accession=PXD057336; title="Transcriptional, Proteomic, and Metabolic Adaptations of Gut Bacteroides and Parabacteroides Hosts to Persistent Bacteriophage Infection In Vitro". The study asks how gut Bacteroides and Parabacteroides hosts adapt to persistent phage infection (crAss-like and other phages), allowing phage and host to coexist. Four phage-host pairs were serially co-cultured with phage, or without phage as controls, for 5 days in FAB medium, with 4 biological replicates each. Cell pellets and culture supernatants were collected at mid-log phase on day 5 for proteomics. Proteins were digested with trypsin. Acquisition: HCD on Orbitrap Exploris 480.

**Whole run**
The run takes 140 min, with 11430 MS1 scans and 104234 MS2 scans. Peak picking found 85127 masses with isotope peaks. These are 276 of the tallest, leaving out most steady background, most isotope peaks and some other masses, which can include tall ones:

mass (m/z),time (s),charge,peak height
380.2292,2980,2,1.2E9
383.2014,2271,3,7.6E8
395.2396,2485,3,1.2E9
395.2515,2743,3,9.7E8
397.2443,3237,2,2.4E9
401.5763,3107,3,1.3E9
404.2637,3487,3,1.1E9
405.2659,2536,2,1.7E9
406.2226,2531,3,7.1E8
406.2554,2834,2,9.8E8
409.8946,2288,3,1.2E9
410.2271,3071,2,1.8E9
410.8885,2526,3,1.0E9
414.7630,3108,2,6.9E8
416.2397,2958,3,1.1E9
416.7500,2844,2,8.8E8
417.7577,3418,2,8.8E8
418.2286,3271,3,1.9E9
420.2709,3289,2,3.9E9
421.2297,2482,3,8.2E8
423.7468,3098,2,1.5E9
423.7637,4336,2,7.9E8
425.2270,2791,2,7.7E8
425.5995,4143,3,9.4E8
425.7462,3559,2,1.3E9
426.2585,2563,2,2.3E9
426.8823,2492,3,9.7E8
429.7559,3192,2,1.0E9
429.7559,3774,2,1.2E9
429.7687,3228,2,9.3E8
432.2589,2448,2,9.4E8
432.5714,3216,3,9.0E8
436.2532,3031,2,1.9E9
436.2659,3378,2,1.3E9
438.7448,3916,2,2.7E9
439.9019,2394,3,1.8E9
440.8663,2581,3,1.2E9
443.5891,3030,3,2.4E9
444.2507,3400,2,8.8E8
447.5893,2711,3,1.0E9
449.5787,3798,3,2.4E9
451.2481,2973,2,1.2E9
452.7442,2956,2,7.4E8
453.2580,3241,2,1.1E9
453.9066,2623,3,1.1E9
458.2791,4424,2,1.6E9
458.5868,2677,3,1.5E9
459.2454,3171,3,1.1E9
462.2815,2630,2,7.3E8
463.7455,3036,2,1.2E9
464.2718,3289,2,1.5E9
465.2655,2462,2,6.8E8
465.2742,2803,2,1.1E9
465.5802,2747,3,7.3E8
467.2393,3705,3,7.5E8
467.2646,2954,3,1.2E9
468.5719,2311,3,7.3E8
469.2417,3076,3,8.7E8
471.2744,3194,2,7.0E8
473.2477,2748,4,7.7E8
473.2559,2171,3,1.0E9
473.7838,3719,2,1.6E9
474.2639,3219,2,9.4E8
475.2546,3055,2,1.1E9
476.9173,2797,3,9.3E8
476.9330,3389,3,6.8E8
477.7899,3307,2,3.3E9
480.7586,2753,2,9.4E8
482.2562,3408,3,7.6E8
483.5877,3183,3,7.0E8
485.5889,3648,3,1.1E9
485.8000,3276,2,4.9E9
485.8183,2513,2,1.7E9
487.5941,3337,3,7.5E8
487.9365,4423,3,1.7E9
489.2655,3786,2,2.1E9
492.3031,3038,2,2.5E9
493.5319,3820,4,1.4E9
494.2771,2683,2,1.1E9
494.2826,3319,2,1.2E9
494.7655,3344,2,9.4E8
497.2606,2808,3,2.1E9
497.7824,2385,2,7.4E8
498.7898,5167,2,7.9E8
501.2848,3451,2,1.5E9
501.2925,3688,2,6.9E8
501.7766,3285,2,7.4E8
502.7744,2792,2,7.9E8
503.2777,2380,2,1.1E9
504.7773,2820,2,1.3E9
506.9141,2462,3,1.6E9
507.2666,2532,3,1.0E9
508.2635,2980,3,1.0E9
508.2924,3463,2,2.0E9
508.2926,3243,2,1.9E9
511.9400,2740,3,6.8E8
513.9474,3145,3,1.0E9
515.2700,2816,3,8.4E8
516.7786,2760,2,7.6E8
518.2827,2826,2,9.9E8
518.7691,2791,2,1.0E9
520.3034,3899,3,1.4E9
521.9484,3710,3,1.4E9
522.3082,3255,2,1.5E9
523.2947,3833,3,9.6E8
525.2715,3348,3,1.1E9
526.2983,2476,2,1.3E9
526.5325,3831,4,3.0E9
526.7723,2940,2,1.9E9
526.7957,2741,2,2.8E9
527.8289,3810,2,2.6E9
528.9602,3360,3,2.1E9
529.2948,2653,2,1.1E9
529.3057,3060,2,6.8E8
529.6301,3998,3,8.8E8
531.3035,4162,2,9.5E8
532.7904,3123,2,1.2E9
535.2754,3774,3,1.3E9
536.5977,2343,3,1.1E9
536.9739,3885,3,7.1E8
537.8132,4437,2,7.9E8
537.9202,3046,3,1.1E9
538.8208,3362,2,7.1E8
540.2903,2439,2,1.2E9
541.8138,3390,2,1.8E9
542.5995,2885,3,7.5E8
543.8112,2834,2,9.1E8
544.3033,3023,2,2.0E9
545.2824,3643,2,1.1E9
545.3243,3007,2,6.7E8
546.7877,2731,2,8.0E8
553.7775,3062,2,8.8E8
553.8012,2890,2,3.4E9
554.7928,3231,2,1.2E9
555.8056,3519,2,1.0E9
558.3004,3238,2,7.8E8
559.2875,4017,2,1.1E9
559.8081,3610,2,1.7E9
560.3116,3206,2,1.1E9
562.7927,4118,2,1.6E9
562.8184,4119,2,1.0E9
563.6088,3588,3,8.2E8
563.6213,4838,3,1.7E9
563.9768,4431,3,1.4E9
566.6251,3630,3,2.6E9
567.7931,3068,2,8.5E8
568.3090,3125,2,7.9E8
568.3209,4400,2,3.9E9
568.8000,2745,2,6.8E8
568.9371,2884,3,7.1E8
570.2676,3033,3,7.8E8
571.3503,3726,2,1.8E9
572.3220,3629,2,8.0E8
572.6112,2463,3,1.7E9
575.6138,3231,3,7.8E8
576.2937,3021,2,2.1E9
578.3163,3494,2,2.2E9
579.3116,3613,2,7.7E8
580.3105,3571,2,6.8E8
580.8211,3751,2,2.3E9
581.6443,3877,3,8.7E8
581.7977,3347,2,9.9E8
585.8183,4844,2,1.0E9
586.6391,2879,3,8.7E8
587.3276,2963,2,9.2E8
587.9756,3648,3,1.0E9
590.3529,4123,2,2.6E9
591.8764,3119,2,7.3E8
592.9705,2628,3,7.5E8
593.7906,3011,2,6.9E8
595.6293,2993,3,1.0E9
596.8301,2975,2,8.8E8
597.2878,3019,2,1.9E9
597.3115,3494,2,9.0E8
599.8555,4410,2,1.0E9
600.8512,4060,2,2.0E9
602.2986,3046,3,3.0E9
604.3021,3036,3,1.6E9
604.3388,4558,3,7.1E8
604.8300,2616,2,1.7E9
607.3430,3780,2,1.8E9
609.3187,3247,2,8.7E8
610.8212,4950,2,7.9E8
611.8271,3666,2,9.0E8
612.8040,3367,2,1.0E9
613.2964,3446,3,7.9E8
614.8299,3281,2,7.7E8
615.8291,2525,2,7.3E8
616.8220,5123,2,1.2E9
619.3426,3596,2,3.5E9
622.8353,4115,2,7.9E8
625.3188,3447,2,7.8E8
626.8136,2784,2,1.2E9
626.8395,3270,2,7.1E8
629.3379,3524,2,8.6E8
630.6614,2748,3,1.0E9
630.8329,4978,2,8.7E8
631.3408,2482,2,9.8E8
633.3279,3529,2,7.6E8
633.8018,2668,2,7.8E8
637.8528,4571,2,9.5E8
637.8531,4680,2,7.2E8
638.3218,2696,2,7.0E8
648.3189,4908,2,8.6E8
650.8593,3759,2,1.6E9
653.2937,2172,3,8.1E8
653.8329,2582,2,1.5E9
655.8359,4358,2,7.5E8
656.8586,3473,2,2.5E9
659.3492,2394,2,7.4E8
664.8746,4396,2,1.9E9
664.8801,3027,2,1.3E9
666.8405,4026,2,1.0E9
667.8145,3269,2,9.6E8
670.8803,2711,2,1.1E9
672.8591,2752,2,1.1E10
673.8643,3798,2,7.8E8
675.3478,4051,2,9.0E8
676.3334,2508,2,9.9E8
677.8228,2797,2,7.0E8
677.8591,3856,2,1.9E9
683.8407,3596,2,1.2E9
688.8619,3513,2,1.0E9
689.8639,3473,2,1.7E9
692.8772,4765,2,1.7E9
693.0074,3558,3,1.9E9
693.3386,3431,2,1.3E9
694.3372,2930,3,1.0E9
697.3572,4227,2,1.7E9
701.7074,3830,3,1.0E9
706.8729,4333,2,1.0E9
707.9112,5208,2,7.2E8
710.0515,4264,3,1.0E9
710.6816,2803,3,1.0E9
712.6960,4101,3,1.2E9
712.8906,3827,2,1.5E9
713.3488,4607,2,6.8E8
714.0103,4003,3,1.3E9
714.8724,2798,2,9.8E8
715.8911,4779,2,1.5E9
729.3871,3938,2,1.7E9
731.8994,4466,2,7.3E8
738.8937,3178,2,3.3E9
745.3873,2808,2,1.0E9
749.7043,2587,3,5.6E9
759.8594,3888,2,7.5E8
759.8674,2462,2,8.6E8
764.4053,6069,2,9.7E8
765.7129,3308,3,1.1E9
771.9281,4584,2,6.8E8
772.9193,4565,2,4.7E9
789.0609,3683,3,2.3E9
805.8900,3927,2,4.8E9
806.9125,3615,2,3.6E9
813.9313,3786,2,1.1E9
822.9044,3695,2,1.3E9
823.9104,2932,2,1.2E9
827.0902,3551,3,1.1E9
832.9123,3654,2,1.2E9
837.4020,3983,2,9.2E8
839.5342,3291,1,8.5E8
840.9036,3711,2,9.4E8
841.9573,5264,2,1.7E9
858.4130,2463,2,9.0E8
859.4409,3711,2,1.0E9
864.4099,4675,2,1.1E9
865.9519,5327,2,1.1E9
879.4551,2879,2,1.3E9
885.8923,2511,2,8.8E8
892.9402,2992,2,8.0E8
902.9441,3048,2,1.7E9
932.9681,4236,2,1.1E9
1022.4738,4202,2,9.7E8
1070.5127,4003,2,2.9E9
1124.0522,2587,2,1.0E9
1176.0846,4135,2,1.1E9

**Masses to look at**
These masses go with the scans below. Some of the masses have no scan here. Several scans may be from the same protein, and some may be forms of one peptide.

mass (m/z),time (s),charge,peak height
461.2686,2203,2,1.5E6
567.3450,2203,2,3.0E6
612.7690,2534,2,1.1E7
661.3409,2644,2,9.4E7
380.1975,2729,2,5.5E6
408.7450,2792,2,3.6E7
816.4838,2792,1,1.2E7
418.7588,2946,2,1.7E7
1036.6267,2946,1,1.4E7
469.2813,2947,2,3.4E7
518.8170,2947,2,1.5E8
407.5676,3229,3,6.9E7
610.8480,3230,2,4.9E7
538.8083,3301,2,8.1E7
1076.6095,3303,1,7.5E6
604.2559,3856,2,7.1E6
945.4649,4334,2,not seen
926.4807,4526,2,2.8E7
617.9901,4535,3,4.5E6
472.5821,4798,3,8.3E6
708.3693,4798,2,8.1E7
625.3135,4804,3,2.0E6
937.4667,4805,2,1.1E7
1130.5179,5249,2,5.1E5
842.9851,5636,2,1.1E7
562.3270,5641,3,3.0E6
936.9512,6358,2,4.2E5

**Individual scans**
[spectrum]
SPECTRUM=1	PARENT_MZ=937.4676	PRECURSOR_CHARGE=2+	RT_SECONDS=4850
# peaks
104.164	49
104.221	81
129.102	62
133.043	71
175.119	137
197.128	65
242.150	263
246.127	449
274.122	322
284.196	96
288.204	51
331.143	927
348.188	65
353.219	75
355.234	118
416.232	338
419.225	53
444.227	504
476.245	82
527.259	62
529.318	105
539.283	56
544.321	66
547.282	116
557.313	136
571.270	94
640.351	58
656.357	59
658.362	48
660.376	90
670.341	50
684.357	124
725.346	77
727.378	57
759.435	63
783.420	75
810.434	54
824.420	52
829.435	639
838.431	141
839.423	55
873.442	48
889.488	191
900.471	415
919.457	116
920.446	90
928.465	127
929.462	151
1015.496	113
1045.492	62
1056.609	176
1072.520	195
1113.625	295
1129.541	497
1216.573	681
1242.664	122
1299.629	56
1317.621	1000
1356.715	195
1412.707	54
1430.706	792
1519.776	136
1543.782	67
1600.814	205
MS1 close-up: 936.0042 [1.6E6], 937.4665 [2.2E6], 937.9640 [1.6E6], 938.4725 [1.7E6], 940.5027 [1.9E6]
Possible identities:
- C(cam)IGILTSGGDAPGMNAAIR (prob. 99%)
Protein: ATP-dependent 6-phosphofructokinase (pfkA, A0A3E4IK69, Bacteroides intestinalis)
Peak assignments: a1 = 133.043 | y1 = 175.119 | a2 = 246.127 | b2 = 274.122 | internal-IGI = 284.196 | y2 = 288.204 | b3 = 331.143 | a4 = 416.232 | b4 = 444.227 | a5 = 529.318 | y5 = 544.321 | b5 = 557.313 | b6-H2O = 640.351 | b6 = 658.362 | b7-H2O = 727.378 | y8 = 829.435 | y9 = 900.471 | precursor-H2O 2+ = 928.465 | y10 = 1015.496 | b11 = 1045.492 | y11 = 1072.520 | y12 = 1129.541 | y13 = 1216.573 | y14 = 1317.621 | y15-H2O = 1412.707 | y15 = 1430.706 | y16 = 1543.782 | y17 = 1600.814
Probable co-eluting peptide: AAVLYNEGPSLVIAGAGSGK [z=2] - b3 = 242.150 | y4 = 348.188 | b4 = 355.234 | y5 = 419.225 | y6 = 476.245 | y7 = 547.282 | y9 = 759.435 | y12 = 1056.609 | y13 = 1113.625 | y14 = 1242.664 | y15 = 1356.715 | y16 = 1519.776

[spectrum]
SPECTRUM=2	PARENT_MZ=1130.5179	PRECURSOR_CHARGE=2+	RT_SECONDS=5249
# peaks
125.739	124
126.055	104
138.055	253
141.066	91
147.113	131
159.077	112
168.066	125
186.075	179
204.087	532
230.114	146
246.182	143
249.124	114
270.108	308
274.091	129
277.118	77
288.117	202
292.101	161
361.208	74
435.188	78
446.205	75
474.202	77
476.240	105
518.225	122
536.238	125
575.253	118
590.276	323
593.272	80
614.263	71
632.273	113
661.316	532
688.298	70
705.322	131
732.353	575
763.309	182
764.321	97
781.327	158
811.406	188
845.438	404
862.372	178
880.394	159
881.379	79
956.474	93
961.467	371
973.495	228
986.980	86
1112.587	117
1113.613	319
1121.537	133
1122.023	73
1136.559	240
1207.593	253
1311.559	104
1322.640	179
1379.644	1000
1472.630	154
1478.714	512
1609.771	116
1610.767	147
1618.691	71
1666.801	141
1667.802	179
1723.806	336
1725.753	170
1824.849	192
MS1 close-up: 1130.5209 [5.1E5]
Possible identities: none found
Some peaks fit a peptide that may have been co-isolated: GTEFTGGMVGDAYQLAANDDVK [z=2] - y1 = 147.113 | b2 = 159.077 | y2 = 246.182 | b3 = 288.117 | y3 = 361.208 | b4 = 435.188 | b5 = 536.238 | y5 = 590.276 | y6 = 661.316 | y7 = 732.353 | y8 = 845.438 | y9 = 973.495 | y10 = 1136.559 | y11 = 1207.593 | y13 = 1379.644 | y14 = 1478.714 | y17 = 1723.806 | y18 = 1824.849

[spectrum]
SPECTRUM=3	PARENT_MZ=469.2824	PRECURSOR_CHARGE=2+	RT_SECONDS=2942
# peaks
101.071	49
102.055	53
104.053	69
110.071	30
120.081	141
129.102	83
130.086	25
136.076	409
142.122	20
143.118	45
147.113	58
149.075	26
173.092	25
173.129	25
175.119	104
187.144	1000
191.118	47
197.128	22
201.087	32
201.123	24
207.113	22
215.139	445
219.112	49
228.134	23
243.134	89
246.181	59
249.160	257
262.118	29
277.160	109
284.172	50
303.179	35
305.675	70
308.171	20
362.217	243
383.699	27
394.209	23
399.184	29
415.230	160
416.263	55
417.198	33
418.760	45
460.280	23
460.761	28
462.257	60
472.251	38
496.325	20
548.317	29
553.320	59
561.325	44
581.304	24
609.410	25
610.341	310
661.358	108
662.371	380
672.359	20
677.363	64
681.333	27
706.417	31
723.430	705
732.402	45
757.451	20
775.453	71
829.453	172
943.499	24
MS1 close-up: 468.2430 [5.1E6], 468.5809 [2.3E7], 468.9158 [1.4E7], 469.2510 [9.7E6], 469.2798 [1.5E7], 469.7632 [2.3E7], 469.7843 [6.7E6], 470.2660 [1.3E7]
Possible identities:
- TILGHLQR (prob. 99%)
Protein: ATP-dependent 6-phosphofructokinase (pfkA, A0A3E4IK69, Bacteroides intestinalis)
Peak assignments: Q immonium = 101.071 | H immonium = 110.071 | y1 = 175.119 | a2 = 187.144 | b2-H2O = 197.128 | b2 = 215.139 | y2 = 303.179 | y5 2+ = 305.675 | internal-LGH = 308.171 | y6 2+ = 362.217 | y3 = 416.263 | y7 2+ = 418.760 | precursor-H2O 2+ = 460.280 | y4 = 553.320 | y5 = 610.341 | y6 = 723.430

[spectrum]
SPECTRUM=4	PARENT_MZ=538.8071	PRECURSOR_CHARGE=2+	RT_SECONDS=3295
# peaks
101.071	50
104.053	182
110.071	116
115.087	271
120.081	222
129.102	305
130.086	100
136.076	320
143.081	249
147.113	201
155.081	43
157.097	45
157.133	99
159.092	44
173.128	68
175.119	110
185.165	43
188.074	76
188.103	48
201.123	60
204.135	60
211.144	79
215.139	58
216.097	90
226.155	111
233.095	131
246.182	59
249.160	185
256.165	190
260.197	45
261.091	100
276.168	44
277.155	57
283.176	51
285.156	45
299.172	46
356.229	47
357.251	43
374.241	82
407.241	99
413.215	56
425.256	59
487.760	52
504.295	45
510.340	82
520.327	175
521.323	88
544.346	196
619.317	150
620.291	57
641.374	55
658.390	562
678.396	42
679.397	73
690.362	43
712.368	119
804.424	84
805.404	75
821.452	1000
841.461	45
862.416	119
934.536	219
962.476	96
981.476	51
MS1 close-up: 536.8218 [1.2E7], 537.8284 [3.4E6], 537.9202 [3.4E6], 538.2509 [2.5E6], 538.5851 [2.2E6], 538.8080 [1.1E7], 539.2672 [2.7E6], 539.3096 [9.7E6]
Possible identities:
- AAIYNGLQVK (prob. 99%)
Protein: ATP-dependent 6-phosphofructokinase (pfkA, A0A3E4IK69, Bacteroides intestinalis)
Peak assignments: Q immonium = 101.071 | a2 = 115.087 | y1-H2O = 129.102 | y1-NH3 = 130.086 | Y immonium = 136.076 | b2 = 143.081 | y1 = 147.113 | y2 = 246.182 | internal-IY-CO = 249.160 | b3 = 256.165 | internal-IY = 277.155 | internal-NGL = 285.156 | internal-GLQ = 299.172 | y3-H2O = 356.229 | y3 = 374.241 | internal-NGLQ = 413.215 | y5 = 544.346 | y6 = 658.390 | y7-NH3 = 804.424 | y7 = 821.452 | y8 = 934.536

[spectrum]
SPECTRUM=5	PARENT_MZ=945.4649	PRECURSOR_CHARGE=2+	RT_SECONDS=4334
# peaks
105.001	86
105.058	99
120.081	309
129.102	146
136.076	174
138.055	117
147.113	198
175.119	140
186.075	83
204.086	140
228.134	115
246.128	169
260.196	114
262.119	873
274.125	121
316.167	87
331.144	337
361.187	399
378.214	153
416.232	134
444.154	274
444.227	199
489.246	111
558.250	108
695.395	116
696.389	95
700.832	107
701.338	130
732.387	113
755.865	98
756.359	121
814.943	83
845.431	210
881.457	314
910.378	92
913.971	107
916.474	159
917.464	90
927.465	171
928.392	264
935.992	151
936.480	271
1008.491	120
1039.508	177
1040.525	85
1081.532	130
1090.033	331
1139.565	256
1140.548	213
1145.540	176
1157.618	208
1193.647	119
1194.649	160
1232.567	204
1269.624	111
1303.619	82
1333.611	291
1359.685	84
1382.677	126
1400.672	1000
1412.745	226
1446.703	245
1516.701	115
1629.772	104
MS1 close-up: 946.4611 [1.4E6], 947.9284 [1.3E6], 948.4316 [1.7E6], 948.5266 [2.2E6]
Relative to scan 1, the neutral mass is about 15.99 Da heavier. The peaks in common include scan 1's b2, b3, b4 and y1. Shifted by that mass: that scan's y8 to 845.431, y9 to 916.474, y12 to 1145.540, y13 to 1232.567, y14 to 1333.611.
Possible identities:
- C(cam)IGILTSGGDAPGM(ox)NAAIR (prob. 95%)
Protein: ATP-dependent 6-phosphofructokinase (pfkA, A0A3E4IK69, Bacteroides intestinalis)
Peak assignments: y1 = 175.119 | a2 = 246.128 | b2 = 274.125 | b3 = 331.144 | a4 = 416.232 | b4 = 444.227 | y8 = 845.431 | y9 = 916.474 | y12 = 1145.540 | y13 = 1232.567 | y14-CH4SO = 1269.624 | y14 = 1333.611 | y15 = 1446.703
Probable co-eluting peptide: FNVQPYTGSYSQADALK [z=2] - y1 = 147.113 | y2 = 260.196 | b2 = 262.119 | b3 = 361.187 | b4 = 489.246 | y7 = 732.387 | y10 = 1039.508 | y11 = 1140.548 | y12 = 1303.619 | y13 = 1400.672

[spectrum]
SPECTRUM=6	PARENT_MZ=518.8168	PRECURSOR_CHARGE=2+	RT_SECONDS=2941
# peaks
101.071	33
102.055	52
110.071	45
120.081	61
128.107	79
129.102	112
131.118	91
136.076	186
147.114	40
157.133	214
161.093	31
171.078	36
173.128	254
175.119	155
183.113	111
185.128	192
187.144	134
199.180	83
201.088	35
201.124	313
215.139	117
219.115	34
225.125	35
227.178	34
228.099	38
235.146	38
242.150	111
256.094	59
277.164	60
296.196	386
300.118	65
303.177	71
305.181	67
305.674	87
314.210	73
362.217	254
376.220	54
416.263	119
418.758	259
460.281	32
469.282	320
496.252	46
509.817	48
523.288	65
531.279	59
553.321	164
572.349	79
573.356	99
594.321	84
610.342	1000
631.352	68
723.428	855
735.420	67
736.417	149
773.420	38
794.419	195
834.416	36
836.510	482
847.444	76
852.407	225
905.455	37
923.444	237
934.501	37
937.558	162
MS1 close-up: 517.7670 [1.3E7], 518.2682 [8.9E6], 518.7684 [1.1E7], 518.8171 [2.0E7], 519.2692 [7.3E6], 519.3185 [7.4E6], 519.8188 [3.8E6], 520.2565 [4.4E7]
Against scan 3, this peptide measures about 99.07 Da heavier. The two peak together, so the shorter may have broken off the longer in the ion source. Shared peaks include that scan's y2, y3, y4, y5, y5 2+, y6, y6 2+ and y7 2+. Shifted by that mass: that scan's b2 to 314.210 (b3 here).
Possible identities:
- VTILGHLQR (prob. 99%)
Protein: ATP-dependent 6-phosphofructokinase (pfkA, A0A3E4IK69, Bacteroides intestinalis)
Peak assignments: Q immonium = 101.071 | H immonium = 110.071 | a2 = 173.128 | y1 = 175.119 | b2-H2O = 183.113 | internal-TI-CO = 187.144 | internal-IL-CO = 199.180 | b2 = 201.124 | internal-TI = 215.139 | internal-IL = 227.178 | internal-LQ = 242.150 | y4 2+ = 277.164 | b3-H2O = 296.196 | y2 = 303.177 | y5 2+ = 305.674 | b3 = 314.210 | y6 2+ = 362.217 | y3 = 416.263 | y7 2+ = 418.758 | y8-H2O 2+ = 460.281 | y8 2+ = 469.282 | precursor-H2O 2+ = 509.817 | y4 = 553.321 | y5 = 610.342 | y6 = 723.428 | y7 = 836.510 | y8 = 937.558
Probable co-eluting peptide: IAEEAFATGK [z=2] - y1 = 147.114 | b2 = 185.128 | y3 = 305.181 | y4 = 376.220 | y5 = 523.288 | y6 = 594.321 | y8 = 852.407 | y9 = 923.444

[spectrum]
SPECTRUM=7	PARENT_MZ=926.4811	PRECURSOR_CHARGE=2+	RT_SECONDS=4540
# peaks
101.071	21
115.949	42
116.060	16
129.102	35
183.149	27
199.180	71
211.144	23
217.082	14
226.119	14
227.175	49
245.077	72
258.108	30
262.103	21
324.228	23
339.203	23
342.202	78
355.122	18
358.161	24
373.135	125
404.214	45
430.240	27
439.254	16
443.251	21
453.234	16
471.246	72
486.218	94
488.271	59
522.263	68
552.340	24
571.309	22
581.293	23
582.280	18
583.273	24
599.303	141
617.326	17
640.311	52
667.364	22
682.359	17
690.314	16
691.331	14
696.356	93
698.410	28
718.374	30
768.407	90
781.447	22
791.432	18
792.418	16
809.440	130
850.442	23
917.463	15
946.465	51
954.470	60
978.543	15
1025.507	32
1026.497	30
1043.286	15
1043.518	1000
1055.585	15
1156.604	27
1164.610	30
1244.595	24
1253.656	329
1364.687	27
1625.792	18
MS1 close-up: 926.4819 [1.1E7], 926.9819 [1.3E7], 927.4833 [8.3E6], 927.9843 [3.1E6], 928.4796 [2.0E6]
Possible identities:
- LLDEQPIPPMTNVKGEA (prob. 99%)
Protein: DUF3467 domain-containing protein (DW712_21665, A0A414L0Q7, Bacteroides intestinalis)
Peak assignments: Q immonium = 101.071 | internal-PI-CO = 183.149 | a2 = 199.180 | internal-PI = 211.144 | internal-DE-CO = 217.082 | internal-QP = 226.119 | b2 = 227.175 | internal-DE = 245.077 | y3-H2O = 258.108 | internal-QPI = 339.203 | b3 = 342.202 | internal-DEQ-H2O = 355.122 | internal-LDE = 358.161 | internal-DEQ = 373.135 | y4 = 404.214 | a4 = 443.251 | b4-H2O = 453.234 | b4 = 471.246 | internal-LDEQ = 486.218 | y10 2+ = 522.263 | a5 = 571.309 | b5-H2O = 581.293 | b5-NH3 = 582.280 | b5 = 599.303 | y6 = 617.326 | internal-PPMTNV = 640.311 | y13-H2O 2+ = 682.359 | b6 = 696.356 | y7 = 718.374 | a7 = 781.447 | b7-H2O = 791.432 | b7-NH3 = 792.418 | b7 = 809.440 | y9 = 946.465 | y10-H2O = 1025.507 | y10-NH3 = 1026.497 | y10 = 1043.518 | y11 = 1156.604 | y12 = 1253.656 | y13-NH3 = 1364.687 | y15 = 1625.792

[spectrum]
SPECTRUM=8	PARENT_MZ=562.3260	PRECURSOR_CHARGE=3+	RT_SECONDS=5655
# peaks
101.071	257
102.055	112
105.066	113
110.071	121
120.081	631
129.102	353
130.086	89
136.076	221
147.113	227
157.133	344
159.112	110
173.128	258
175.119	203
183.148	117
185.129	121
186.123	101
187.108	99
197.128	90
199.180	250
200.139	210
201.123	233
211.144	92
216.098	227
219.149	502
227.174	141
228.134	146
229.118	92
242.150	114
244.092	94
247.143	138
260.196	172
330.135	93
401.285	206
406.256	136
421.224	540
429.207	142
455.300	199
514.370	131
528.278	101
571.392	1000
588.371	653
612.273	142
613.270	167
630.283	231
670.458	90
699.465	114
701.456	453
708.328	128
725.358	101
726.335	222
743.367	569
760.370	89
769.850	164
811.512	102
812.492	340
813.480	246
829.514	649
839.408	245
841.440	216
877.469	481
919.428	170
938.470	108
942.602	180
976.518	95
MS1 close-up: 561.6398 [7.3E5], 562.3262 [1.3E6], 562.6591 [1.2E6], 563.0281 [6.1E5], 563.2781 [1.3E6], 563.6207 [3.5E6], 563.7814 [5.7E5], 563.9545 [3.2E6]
Possible identities:
- SQNVSNIIQLGGTILK (prob. 99%)
Protein: ATP-dependent 6-phosphofructokinase (pfkA, A0A3E4IK69, Bacteroides intestinalis)
Peak assignments: Q immonium = 101.071 | y1-H2O = 129.102 | y1-NH3 = 130.086 | y1 = 147.113 | b2 = 216.098 | internal-LGG = 228.134 | y2 = 260.196 | y8-H2O 2+ = 406.256 | b4 = 429.207 | y6 = 588.371 | b6-H2O = 612.273 | b6 = 630.283 | y7 = 701.456 | b7-H2O = 725.358 | b7-NH3 = 726.335 | b7 = 743.367 | y8-NH3 = 812.492 | y8 = 829.514 | y9 = 942.602
Probable co-eluting peptide: LLDQGEAGDNVGLLLR [z=3] - y1 = 175.119 | b2 = 227.174 | y3 = 401.285 | y4 = 514.370 | y5 = 571.392 | y6 = 670.458

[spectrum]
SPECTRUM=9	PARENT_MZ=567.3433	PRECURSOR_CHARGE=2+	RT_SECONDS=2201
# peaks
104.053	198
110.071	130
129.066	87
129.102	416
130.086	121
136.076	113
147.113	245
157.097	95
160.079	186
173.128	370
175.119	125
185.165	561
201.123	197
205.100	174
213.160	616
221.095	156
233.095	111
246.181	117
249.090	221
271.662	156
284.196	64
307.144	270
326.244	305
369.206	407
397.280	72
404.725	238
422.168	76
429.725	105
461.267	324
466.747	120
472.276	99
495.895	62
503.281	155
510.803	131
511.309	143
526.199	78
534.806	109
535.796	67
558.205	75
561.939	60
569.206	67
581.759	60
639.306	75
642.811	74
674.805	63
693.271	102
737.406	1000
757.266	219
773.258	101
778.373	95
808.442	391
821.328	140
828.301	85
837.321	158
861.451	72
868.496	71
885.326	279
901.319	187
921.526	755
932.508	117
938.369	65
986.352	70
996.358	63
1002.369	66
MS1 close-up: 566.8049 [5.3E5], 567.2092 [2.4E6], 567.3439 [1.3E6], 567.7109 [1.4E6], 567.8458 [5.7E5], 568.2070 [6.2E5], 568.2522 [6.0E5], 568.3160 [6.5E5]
Possible identities:
- IVLAPEHAKR (prob. 99%)
Protein: DUF3467 domain-containing protein (DW712_21665, A0A414L0Q7, Bacteroides intestinalis)
Peak assignments: H immonium = 110.071 | y1 = 175.119 | a2 = 185.165 | b2 = 213.160 | internal-VLA = 284.196 | b3 = 326.244 | y6 2+ = 369.206 | b4 = 397.280 | y7 2+ = 404.725 | y8 2+ = 461.267 | y9 2+ = 510.803 | y4 = 511.309 | y6 = 737.406 | y7 = 808.442 | y8 = 921.526
Probable co-eluting peptide: M(ox)TGAGMM(ox)DC(cam)K [z=2] - y1 = 147.113 | b2 = 249.090 | y2 = 307.144 | y3 = 422.168 | y4 = 569.206 | y6 = 757.266 | y7 = 828.301 | y8 = 885.326

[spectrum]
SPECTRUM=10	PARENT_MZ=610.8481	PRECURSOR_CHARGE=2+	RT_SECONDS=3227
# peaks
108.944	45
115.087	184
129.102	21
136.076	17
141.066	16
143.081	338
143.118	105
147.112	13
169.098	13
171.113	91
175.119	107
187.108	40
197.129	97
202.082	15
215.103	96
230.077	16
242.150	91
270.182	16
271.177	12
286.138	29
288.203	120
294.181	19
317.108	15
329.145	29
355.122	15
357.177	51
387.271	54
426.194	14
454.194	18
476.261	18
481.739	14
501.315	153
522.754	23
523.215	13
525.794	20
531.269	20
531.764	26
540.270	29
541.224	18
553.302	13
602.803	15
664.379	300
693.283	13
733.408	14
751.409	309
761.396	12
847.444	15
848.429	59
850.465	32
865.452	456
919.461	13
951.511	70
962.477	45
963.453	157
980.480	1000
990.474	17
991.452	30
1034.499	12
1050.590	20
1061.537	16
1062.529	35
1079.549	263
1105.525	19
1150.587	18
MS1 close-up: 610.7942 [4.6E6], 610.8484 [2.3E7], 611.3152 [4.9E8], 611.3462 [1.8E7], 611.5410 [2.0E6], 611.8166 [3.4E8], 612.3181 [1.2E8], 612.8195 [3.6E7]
Possible identities:
- GLVTGEIKEFK (prob. 90%)
Protein: ATP-dependent 6-phosphofructokinase (pfkA, A0A3E4IK69, Bacteroides intestinalis)
Peak assignments: y1-H2O = 129.102 | a2 = 143.118 | y1 = 147.112 | b2 = 171.113 | b3 = 270.182 | y2 = 294.181 | y8 2+ = 476.261 | y9 2+ = 525.794 | y7 = 850.465 | y8 = 951.511 | y9 = 1050.590
Probable co-eluting peptide: AAVDNSYNVLR [z=2] - b2 = 143.081 | y1 = 175.119 | b3 = 242.150 | y2 = 288.203 | b4 = 357.177 | y3 = 387.271 | y4 = 501.315 | y5 = 664.379 | y6 = 751.409 | y7 = 865.452 | y8 = 980.480 | y9 = 1079.549 | y10 = 1150.587

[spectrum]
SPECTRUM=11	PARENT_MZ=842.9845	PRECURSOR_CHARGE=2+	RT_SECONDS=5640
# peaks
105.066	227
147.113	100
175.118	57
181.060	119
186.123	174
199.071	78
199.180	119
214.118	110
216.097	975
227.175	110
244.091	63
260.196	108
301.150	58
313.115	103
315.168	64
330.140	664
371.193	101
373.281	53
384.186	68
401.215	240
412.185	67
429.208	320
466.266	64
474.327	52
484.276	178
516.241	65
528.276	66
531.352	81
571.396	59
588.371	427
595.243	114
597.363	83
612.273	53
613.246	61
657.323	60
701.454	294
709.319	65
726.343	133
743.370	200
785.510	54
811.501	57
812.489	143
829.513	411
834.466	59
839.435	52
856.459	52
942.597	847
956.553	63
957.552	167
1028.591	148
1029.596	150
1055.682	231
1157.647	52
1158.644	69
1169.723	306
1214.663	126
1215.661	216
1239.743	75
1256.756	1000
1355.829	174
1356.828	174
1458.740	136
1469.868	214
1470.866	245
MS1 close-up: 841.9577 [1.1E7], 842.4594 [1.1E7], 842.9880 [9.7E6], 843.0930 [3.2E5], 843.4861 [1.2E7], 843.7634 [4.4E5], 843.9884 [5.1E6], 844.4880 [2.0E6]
The same neutral mass as scan 8, at another charge and at about the same time. The peaks in common include that scan's b4, b7, y1, y2, y6, y7, y8 and y9.
Possible identities:
- SQNVSNIIQLGGTILK (prob. 99%)
Protein: ATP-dependent 6-phosphofructokinase (pfkA, A0A3E4IK69, Bacteroides intestinalis)
Peak assignments: y1 = 147.113 | internal-NV-CO = 186.123 | b2-NH3 = 199.071 | internal-II-CO = 199.180 | internal-NV = 214.118 | b2 = 216.097 | internal-II = 227.175 | y2 = 260.196 | internal-NVS = 301.150 | b3-NH3 = 313.115 | internal-SNI = 315.168 | b3 = 330.140 | y3 = 373.281 | a4 = 401.215 | b4-NH3 = 412.185 | b4 = 429.208 | y4 = 474.327 | b5 = 516.241 | y5 = 531.352 | y6 = 588.371 | b6-H2O = 612.273 | y7 = 701.454 | b7-NH3 = 726.343 | b7 = 743.370 | y8-H2O = 811.501 | y8-NH3 = 812.489 | y8 = 829.513 | precursor-NH3 2+ = 834.466 | b8 = 856.459 | y9 = 942.597 | y10 = 1055.682 | y11 = 1169.723 | y12 = 1256.756 | y13 = 1355.829 | y13 13C = 1356.828 | y14 = 1469.868 | y14 13C = 1470.866

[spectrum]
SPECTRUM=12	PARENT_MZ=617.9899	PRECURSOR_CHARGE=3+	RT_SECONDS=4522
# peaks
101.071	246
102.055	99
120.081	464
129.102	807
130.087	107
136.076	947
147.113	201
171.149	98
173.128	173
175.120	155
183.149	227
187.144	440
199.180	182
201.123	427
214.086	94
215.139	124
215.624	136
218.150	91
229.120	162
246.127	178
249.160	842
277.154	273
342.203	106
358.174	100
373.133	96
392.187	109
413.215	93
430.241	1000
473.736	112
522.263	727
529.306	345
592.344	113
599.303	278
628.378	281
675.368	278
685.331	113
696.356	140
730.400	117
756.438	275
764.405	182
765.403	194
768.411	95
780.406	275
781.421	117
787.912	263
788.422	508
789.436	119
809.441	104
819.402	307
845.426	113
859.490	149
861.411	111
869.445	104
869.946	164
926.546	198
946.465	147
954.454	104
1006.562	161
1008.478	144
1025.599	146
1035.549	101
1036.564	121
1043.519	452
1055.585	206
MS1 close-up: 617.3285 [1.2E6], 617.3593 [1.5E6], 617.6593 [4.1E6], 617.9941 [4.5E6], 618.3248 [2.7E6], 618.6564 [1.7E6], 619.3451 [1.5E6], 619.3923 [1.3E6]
The same neutral mass as scan 7, in a different charge state and at about the same time. Shared peaks include that scan's b3, b5, b6, b7, y9, y10 and y10 2+.
Possible identities:
- LLDEQPIPPMTNVKGEA (prob. 90%)
Protein: DUF3467 domain-containing protein (DW712_21665, A0A414L0Q7, Bacteroides intestinalis)
Peak assignments: Q immonium = 101.071 | E immonium = 102.055 | a2 = 199.180 | b3 = 342.203 | y9 2+ = 473.736 | y10 2+ = 522.263 | b5 = 599.303 | b6 = 696.356 | b14-NH3 2+ = 780.406 | b7 = 809.441 | y9 = 946.465 | y10 = 1043.519
Probable co-eluting peptide: LYDFEKEGIQVVPSAR [z=3] - y1 = 175.120 | b2 = 277.154 | y4 = 430.241 | y5 = 529.306 | y6 = 628.378 | y7 = 756.438 | y9 = 926.546 | y10 = 1055.585

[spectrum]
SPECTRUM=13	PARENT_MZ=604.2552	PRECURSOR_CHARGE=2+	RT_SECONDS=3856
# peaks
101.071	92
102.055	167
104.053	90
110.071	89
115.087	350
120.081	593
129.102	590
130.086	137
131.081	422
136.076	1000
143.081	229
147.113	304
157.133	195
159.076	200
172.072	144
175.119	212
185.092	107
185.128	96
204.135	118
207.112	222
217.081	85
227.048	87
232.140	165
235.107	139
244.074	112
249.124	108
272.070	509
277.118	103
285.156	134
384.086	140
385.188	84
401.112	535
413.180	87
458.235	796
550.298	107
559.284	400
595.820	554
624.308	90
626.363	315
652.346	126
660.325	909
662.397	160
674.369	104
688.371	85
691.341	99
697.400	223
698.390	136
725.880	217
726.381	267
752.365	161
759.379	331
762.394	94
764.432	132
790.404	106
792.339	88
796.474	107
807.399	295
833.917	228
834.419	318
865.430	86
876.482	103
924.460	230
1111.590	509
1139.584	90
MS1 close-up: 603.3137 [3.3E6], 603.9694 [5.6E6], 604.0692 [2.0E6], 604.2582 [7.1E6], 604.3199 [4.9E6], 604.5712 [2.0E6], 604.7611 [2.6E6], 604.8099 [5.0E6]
Possible identities:
- C(cam)Q(-nh3)EFTTPEGR (prob. 75%)
Protein: ATP-dependent 6-phosphofructokinase (pfkA, A0A3E4IK69, Bacteroides intestinalis), if the peptide is right
Peak assignments: E immonium = 102.055 | F immonium = 120.081 | y1 = 175.119 | y2 = 232.140 | a2 = 244.074 | b2 = 272.070 | b3-NH3 = 384.086 | b3 = 401.112 | y4 = 458.235 | y5 = 559.284 | y6 = 660.325 | y7 = 807.399

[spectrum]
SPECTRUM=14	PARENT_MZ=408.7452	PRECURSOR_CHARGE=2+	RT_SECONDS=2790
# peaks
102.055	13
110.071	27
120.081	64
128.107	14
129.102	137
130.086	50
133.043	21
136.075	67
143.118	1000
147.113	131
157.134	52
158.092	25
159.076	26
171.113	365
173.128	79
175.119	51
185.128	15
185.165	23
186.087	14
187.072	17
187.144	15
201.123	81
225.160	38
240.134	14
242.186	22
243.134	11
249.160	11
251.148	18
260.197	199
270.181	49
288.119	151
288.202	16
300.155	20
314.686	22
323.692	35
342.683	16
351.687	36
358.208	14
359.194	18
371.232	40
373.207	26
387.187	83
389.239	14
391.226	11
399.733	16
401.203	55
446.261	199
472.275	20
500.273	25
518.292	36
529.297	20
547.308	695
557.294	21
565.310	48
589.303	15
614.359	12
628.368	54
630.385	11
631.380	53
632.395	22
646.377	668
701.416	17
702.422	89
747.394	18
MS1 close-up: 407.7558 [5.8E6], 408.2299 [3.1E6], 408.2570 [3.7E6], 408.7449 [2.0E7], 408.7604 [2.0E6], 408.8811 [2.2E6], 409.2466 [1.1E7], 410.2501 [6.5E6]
Relative to scan 10, the neutral mass is about 404.21 Da lighter. Recurring here: scan 10's b2, b3 and y1. Moved by the same mass, divided by the ion's charge: that scan's y7 to 446.261 (y4 here), y8 to 547.308 (y5 here), y9 to 646.377 (y6 here), y9 2+ to 323.692 (y6 2+ here).
Possible identities:
- GLVTGEIK (prob. 99%)
Protein: ATP-dependent 6-phosphofructokinase (pfkA, A0A3E4IK69, Bacteroides intestinalis)
Peak assignments: E immonium = 102.055 | y1-H2O = 129.102 | y1-NH3 = 130.086 | a2 = 143.118 | y1 = 147.113 | internal-TG = 159.076 | b2 = 171.113 | internal-VT-CO = 173.128 | internal-GE = 187.072 | internal-VT = 201.123 | a3 = 242.186 | internal-EI = 243.134 | y2 = 260.197 | b3 = 270.181 | internal-TGE = 288.119 | internal-GEI = 300.155 | y6-H2O 2+ = 314.686 | y6 2+ = 323.692 | b4 = 371.232 | internal-VTGE = 387.187 | y3 = 389.239 | internal-TGEI = 401.203 | y4 = 446.261 | y5-H2O = 529.297 | y5 = 547.308 | b6 = 557.294 | y6-H2O = 628.368 | y6 = 646.377

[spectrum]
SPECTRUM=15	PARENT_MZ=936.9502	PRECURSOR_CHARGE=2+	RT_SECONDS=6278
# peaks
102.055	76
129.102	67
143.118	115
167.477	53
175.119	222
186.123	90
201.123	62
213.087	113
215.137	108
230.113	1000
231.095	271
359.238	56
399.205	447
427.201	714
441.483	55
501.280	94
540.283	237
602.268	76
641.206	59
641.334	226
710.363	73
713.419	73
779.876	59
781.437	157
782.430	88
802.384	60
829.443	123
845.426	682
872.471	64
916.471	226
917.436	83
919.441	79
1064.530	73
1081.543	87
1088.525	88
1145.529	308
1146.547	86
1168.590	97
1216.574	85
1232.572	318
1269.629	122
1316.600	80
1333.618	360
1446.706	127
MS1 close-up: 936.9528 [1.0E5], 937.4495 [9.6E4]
Compared with scan 5, the neutral mass is about 17.03 Da lighter. The peaks in common include that scan's y1, y8, y9, y12, y13, y14 and y15. Shifted by that mass: scan 5's b4 to 427.201.
Possible identities:
- C(pyrocam)IGILTSGGDAPGM(ox)NAAIR (prob. 70%)
Protein: ATP-dependent 6-phosphofructokinase (pfkA, A0A3E4IK69, Bacteroides intestinalis), if the peptide is right
Peak assignments: y1 = 175.119 | internal-LT = 215.137 | y3 = 359.238 | a4 = 399.205 | b4 = 427.201 | b5 = 540.283 | b6 = 641.334 | b7-H2O = 710.363 | y8-CH4SO = 781.437 | y8 = 845.426 | y9 = 916.471 | y12-CH4SO = 1081.543 | y11 = 1088.525 | y12 = 1145.529 | y13 = 1232.572 | y14-NH3 = 1316.600 | y14 = 1333.618 | y15 = 1446.706

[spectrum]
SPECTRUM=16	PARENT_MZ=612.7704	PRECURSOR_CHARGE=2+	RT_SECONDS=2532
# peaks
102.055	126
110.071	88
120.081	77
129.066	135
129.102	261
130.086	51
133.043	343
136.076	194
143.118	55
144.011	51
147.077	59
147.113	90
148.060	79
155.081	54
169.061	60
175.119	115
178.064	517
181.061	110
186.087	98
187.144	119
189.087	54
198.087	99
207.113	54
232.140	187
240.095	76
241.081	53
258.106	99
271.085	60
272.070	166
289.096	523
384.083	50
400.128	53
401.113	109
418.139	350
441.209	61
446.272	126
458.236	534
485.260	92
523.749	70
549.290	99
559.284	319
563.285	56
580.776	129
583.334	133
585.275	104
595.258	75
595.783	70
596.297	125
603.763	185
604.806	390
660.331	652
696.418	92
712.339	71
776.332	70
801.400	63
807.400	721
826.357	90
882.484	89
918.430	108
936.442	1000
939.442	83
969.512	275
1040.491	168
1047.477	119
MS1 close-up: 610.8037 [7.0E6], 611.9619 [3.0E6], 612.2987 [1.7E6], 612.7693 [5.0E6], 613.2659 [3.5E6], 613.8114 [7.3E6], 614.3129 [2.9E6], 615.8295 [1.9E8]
Possible identities:
- C(cam)QEFTTPEGR (prob. 99%)
Protein: ATP-dependent 6-phosphofructokinase (pfkA, A0A3E4IK69, Bacteroides intestinalis)
Peak assignments: E immonium = 102.055 | F immonium = 120.081 | a1 = 133.043 | y1 = 175.119 | y2 = 232.140 | b2-H2O = 271.085 | b2-NH3 = 272.070 | b2 = 289.096 | b3-H2O = 400.128 | b3-NH3 = 401.113 | b3 = 418.139 | y4-NH3 = 441.209 | y4 = 458.236 | y9-H2O 2+ = 523.749 | y5 = 559.284 | precursor-H2O 2+ = 603.763 | y6 = 660.331 | y7 = 807.400 | y8-H2O = 918.430 | y8 = 936.442 | y9-NH3 = 1047.477

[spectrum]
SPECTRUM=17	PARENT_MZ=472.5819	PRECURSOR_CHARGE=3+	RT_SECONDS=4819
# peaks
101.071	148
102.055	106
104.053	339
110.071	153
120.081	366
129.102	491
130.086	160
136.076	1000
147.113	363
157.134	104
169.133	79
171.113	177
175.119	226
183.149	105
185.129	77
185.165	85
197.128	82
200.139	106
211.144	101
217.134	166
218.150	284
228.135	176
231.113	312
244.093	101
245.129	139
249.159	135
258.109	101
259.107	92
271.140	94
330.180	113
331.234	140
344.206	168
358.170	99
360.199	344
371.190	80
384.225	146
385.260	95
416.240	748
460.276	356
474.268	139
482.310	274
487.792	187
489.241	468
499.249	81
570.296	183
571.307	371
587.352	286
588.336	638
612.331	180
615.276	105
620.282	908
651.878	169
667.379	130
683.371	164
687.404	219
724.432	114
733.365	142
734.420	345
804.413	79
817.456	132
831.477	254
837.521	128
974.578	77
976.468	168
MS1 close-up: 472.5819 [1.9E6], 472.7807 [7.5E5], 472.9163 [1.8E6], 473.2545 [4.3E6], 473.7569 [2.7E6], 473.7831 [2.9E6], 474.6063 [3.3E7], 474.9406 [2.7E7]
Possible identities:
- LGAAAIDAIMEGQR (prob. 99%)
Protein: ATP-dependent 6-phosphofructokinase (pfkA, A0A3E4IK69, Bacteroides intestinalis)
Peak assignments: Q immonium = 101.071 | E immonium = 102.055 | M immonium = 104.053 | b2 = 171.113 | y1 = 175.119 | internal-GAAA = 271.140 | y3 = 360.199 | internal-AAID = 371.190 | b5 = 384.225 | y4 = 489.241 | b7 = 612.331 | y5 = 620.282 | b8 = 683.371 | y6 = 733.365

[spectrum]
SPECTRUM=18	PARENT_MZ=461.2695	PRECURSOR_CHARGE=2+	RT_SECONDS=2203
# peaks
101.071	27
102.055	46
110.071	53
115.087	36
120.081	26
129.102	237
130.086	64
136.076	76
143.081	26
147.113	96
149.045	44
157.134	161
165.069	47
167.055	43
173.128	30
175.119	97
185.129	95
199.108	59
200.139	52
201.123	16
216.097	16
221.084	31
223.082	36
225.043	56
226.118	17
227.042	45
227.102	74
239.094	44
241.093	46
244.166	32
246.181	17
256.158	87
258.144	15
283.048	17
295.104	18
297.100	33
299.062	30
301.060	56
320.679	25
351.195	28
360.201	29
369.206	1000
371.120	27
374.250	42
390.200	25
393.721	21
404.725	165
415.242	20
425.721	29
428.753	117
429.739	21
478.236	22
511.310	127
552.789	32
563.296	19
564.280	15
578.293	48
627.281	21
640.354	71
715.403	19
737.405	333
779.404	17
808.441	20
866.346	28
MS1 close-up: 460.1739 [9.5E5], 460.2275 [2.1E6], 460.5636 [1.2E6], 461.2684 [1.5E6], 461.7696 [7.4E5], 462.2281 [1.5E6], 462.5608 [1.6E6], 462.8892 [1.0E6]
Relative to scan 9, this peptide measures about 212.15 Da lighter. The two peak together, so the shorter may have broken off the longer in the ion source. Shared peaks include scan 9's y1, y4, y6, y6 2+, y7 and y7 2+. Shifted by that mass: scan 9's b4 to 185.129 (b2 here).
Possible identities:
- LAPEHAKR (prob. 99%)
Protein: DUF3467 domain-containing protein (DW712_21665, A0A414L0Q7, Bacteroides intestinalis)
Peak assignments: E immonium = 102.055 | H immonium = 110.071 | a2 = 157.134 | y1 = 175.119 | b2 = 185.129 | internal-PE-CO = 199.108 | internal-AK = 200.139 | internal-PE = 227.102 | y4 2+ = 256.158 | y5 2+ = 320.679 | y6-H2O 2+ = 360.201 | y6 2+ = 369.206 | y3 = 374.250 | y7 2+ = 404.725 | y4 = 511.310 | internal-PEHAK = 563.296 | y5 = 640.354 | y6 = 737.405 | y7 = 808.441

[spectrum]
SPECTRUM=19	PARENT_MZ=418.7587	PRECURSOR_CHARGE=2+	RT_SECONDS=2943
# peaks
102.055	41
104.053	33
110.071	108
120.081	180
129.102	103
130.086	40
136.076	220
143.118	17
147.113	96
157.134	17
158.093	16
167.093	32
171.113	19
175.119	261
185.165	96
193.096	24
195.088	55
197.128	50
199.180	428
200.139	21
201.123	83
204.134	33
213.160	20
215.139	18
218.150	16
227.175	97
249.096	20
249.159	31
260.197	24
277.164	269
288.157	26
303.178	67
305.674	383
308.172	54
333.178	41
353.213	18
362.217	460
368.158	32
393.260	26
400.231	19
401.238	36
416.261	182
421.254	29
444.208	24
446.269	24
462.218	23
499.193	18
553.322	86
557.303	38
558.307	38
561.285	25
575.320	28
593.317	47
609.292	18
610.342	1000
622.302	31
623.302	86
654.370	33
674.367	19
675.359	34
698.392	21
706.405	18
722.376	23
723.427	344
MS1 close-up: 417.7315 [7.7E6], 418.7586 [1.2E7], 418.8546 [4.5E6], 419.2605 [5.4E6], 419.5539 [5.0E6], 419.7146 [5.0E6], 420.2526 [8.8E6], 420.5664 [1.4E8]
Against scan 3, this peptide measures about 101.05 Da lighter. The two peak together, so the shorter may have broken off the longer in the ion source. The peaks in common include scan 3's y1, y2, y3, y4, y5, y5 2+, y6 and y6 2+.
Possible identities:
- ILGHLQR (prob. 99%)
Protein: ATP-dependent 6-phosphofructokinase (pfkA, A0A3E4IK69, Bacteroides intestinalis) (or a close relative)
Peak assignments: H immonium = 110.071 | internal-LG-CO = 143.118 | y1-NH3 = 158.093 | internal-GH-CO = 167.093 | internal-LG = 171.113 | y1 = 175.119 | internal-GH = 195.088 | a2 = 199.180 | b2 = 227.175 | y4 2+ = 277.164 | y2 = 303.178 | y5 2+ = 305.674 | internal-LGH = 308.172 | y6 2+ = 362.217 | a4 = 393.260 | y3 = 416.261 | b4 = 421.254 | y4 = 553.322 | y5-NH3 = 593.317 | y5 = 610.342 | y6-NH3 = 706.405 | y6 = 723.427

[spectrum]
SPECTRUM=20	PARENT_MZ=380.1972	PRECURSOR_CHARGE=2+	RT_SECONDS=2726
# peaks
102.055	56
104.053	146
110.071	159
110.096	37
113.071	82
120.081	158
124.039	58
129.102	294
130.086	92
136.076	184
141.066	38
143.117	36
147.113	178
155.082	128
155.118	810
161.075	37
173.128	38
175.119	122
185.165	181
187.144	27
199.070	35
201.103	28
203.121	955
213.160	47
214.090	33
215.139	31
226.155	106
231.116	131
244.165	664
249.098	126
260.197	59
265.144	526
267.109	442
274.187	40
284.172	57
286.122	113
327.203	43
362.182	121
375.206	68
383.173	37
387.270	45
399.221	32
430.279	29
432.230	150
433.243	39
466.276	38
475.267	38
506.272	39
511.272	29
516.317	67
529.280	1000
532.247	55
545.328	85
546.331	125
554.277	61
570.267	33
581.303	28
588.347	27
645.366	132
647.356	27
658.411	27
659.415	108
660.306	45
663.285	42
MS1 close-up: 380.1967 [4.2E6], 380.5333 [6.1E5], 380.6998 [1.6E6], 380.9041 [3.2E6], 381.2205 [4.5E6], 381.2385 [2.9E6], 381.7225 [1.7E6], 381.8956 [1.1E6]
Possible identities:
- VMPGMPK (prob. 90%)
Protein: DUF3467 domain-containing protein (DW712_21665, A0A414L0Q7, Bacteroides intestinalis)
Peak assignments: M immonium = 104.053 | y1-H2O = 129.102 | y1-NH3 = 130.086 | y1 = 147.113 | internal-PG = 155.082 | a2 = 203.121 | y2-H2O = 226.155 | b2 = 231.116 | y2 = 244.165 | y5 2+ = 265.144 | internal-MPG = 286.122 | y3 = 375.206 | internal-PGMP = 383.173 | y4 = 432.230 | y5 = 529.280

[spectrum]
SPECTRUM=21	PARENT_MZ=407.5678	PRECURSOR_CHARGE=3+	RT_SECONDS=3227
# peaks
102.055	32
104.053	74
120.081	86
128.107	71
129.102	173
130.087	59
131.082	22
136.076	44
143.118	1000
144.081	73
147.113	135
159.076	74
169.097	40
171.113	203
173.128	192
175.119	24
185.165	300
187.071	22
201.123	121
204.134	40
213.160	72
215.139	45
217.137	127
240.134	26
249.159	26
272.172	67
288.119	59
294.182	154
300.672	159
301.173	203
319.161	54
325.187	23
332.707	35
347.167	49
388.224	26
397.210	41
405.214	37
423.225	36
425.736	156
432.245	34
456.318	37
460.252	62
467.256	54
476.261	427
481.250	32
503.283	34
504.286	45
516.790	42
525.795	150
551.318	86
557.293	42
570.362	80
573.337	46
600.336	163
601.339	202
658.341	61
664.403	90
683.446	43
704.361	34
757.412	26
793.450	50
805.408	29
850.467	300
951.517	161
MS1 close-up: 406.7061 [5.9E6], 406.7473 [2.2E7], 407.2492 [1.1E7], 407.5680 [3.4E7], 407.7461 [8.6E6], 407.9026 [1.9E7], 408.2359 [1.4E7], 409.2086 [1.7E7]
The same neutral mass as scan 10, at another charge and at about the same time. Recurring here: scan 10's b2, y1, y2, y7, y8, y8 2+ and y9 2+.
Possible identities:
- GLVTGEIKEFK (prob. 99%)
Protein: ATP-dependent 6-phosphofructokinase (pfkA, A0A3E4IK69, Bacteroides intestinalis)
Peak assignments: E immonium = 102.055 | F immonium = 120.081 | y1-H2O = 129.102 | y1-NH3 = 130.087 | internal-TG-CO = 131.082 | a2 = 143.118 | y1 = 147.113 | internal-TG = 159.076 | b2 = 171.113 | internal-VT-CO = 173.128 | internal-LV-CO = 185.165 | internal-GE = 187.071 | internal-VT = 201.123 | internal-LV = 213.160 | internal-TGE = 288.119 | y2 = 294.182 | y5 2+ = 332.707 | y6-H2O 2+ = 388.224 | y3-H2O = 405.214 | y3 = 423.225 | y7 2+ = 425.736 | y8-H2O 2+ = 467.256 | y8 2+ = 476.261 | y9-H2O 2+ = 516.790 | y9 2+ = 525.795 | y4 = 551.318 | b6 = 557.293 | y10-H2O 2+ = 573.337 | y5 = 664.403 | y6 = 793.450 | y7 = 850.467 | y8 = 951.517

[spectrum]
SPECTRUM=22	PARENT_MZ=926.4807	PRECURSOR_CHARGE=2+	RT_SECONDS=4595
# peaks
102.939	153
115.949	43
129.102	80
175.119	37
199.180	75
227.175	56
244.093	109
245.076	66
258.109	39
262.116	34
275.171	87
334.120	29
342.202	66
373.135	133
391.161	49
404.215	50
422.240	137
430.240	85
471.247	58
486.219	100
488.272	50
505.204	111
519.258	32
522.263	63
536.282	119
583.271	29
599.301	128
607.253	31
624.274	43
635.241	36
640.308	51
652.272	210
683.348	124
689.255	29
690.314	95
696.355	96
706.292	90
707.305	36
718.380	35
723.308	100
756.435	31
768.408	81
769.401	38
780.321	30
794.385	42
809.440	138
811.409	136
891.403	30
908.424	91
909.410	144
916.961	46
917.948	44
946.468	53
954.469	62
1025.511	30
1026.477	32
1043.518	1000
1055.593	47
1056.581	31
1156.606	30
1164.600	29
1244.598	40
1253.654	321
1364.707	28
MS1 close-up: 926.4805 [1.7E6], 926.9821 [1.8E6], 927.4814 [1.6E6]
The same precursor as scan 7. Recurring here: scan 7's b7, y4, y7, y9, y10, y10 2+, y11 and y12.
Possible identities:
- LLDEQPIPPMTNVKGEA (prob. 99%)
Protein: DUF3467 domain-containing protein (DW712_21665, A0A414L0Q7, Bacteroides intestinalis)
Peak assignments: a2 = 199.180 | b2 = 227.175 | internal-DE = 245.076 | y3-H2O = 258.109 | b3 = 342.202 | internal-DEQ = 373.135 | y4 = 404.215 | b4 = 471.247 | internal-LDEQ = 486.219 | y10 2+ = 522.263 | b5 = 599.301 | internal-PPMTNV = 640.308 | b6 = 696.355 | y7 = 718.380 | b7 = 809.440 | y9 = 946.468 | y10-H2O = 1025.511 | y10 = 1043.518 | y11 = 1156.606 | y12 = 1253.654

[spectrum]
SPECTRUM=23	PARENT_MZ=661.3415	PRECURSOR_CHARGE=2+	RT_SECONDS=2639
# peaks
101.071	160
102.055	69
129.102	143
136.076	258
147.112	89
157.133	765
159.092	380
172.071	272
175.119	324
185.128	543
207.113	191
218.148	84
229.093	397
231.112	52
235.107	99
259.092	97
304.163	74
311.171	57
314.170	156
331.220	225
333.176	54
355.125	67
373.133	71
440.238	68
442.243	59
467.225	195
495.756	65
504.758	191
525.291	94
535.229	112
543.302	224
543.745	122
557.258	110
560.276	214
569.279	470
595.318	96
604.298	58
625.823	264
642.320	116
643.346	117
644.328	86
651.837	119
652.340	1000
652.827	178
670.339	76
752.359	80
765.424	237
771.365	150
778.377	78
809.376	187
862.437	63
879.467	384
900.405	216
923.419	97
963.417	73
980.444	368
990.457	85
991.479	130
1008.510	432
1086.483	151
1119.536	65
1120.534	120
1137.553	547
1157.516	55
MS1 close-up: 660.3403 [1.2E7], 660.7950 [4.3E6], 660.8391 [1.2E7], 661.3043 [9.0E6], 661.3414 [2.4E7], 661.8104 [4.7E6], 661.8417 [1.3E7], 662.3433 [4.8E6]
Possible identities:
- ALEENIGKYER (prob. 99%)
Protein: DUF3467 domain-containing protein (DW712_21665, A0A414L0Q7, Bacteroides intestinalis)
Peak assignments: E immonium = 102.055 | Y immonium = 136.076 | a2 = 157.133 | y1 = 175.119 | b2 = 185.128 | internal-EE = 259.092 | y2 = 304.163 | b3 = 314.170 | internal-EEN-H2O = 355.125 | internal-EEN = 373.133 | y7 2+ = 440.238 | y3 = 467.225 | y8-H2O 2+ = 495.756 | y8 2+ = 504.758 | b5 = 557.258 | y9-H2O 2+ = 560.276 | y9 2+ = 569.279 | y4 = 595.318 | y10 2+ = 625.823 | y5 = 652.340 | precursor-NH3 2+ = 652.827 | b6 = 670.339 | y6 = 765.424 | y7-NH3 = 862.437 | y7 = 879.467 | y8-NH3 = 991.479 | y8 = 1008.510 | y9-H2O = 1119.536 | y9-NH3 = 1120.534 | y9 = 1137.553
Probable co-eluting peptide: NGGLGNGGTNFDAK [z=2] - y1 = 147.112 | b2 = 172.071 | y2 = 218.148 | b3 = 229.093 | y3 = 333.176 | y7 = 752.359 | y8 = 809.376 | y9 = 923.419 | y10 = 980.444

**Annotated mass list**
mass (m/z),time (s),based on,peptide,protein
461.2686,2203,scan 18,LAPEHAKR,DUF3467 domain-containing protein (A0A414L0Q7)
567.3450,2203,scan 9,IVLAPEHAKR,DUF3467 domain-containing protein (A0A414L0Q7)
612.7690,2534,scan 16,C(cam)QEFTTPEGR,pfkA
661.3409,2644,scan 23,ALEENIGKYER,DUF3467 domain-containing protein (A0A414L0Q7)
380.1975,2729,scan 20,VMPGMPK,DUF3467 domain-containing protein (A0A414L0Q7)
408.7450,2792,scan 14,GLVTGEIK,pfkA
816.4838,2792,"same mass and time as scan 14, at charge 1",GLVTGEIK,pfkA
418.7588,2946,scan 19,ILGHLQR,pfkA (or a close relative)
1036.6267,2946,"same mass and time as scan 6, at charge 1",VTILGHLQR,pfkA
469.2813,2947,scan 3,TILGHLQR,pfkA
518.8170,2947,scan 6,VTILGHLQR,pfkA
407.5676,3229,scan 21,GLVTGEIKEFK,pfkA
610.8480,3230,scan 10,GLVTGEIKEFK,pfkA
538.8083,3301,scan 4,AAIYNGLQVK,pfkA
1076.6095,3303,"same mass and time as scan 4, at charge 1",AAIYNGLQVK,pfkA
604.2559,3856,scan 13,C(cam)Q(-nh3)EFTTPEGR (uncertain),"pfkA, if the peptide is right"
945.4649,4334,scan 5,C(cam)IGILTSGGDAPGM(ox)NAAIR,pfkA
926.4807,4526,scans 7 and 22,LLDEQPIPPMTNVKGEA,DUF3467 domain-containing protein (A0A414L0Q7)
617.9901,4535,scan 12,LLDEQPIPPMTNVKGEA,DUF3467 domain-containing protein (A0A414L0Q7)
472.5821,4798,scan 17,LGAAAIDAIMEGQR,pfkA
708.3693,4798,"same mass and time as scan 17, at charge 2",LGAAAIDAIMEGQR,pfkA
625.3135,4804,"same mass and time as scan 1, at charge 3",C(cam)IGILTSGGDAPGMNAAIR,pfkA
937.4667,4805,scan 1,C(cam)IGILTSGGDAPGMNAAIR,pfkA
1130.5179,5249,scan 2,unknown,-
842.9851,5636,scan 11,SQNVSNIIQLGGTILK,pfkA
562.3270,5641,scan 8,SQNVSNIIQLGGTILK,pfkA
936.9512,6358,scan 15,C(pyrocam)IGILTSGGDAPGM(ox)NAAIR (uncertain),"pfkA, if the peptide is right"

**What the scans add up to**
- Scans 1, 3, 4, 5, 6, 8, 10, 11, 14, 16, 17, 19 and 21: 10 peptides of ATP-dependent 6-phosphofructokinase (pfkA, A0A3E4IK69, Bacteroides intestinalis). These scans cover residues 6-24, 29-38, 46-72, 76-85, 251-259 and 274-287 of its 326 residues. 1 of the peptides could also come from a close relative. Scans 13 and 15 may belong here too.
- Scans 7, 9, 12, 18, 20, 22 and 23: 5 peptides of DUF3467 domain-containing protein (DW712_21665, A0A414L0Q7, Bacteroides intestinalis). These scans cover residues 43-49, 56-65, 69-79 and 86-102 of its 102 residues.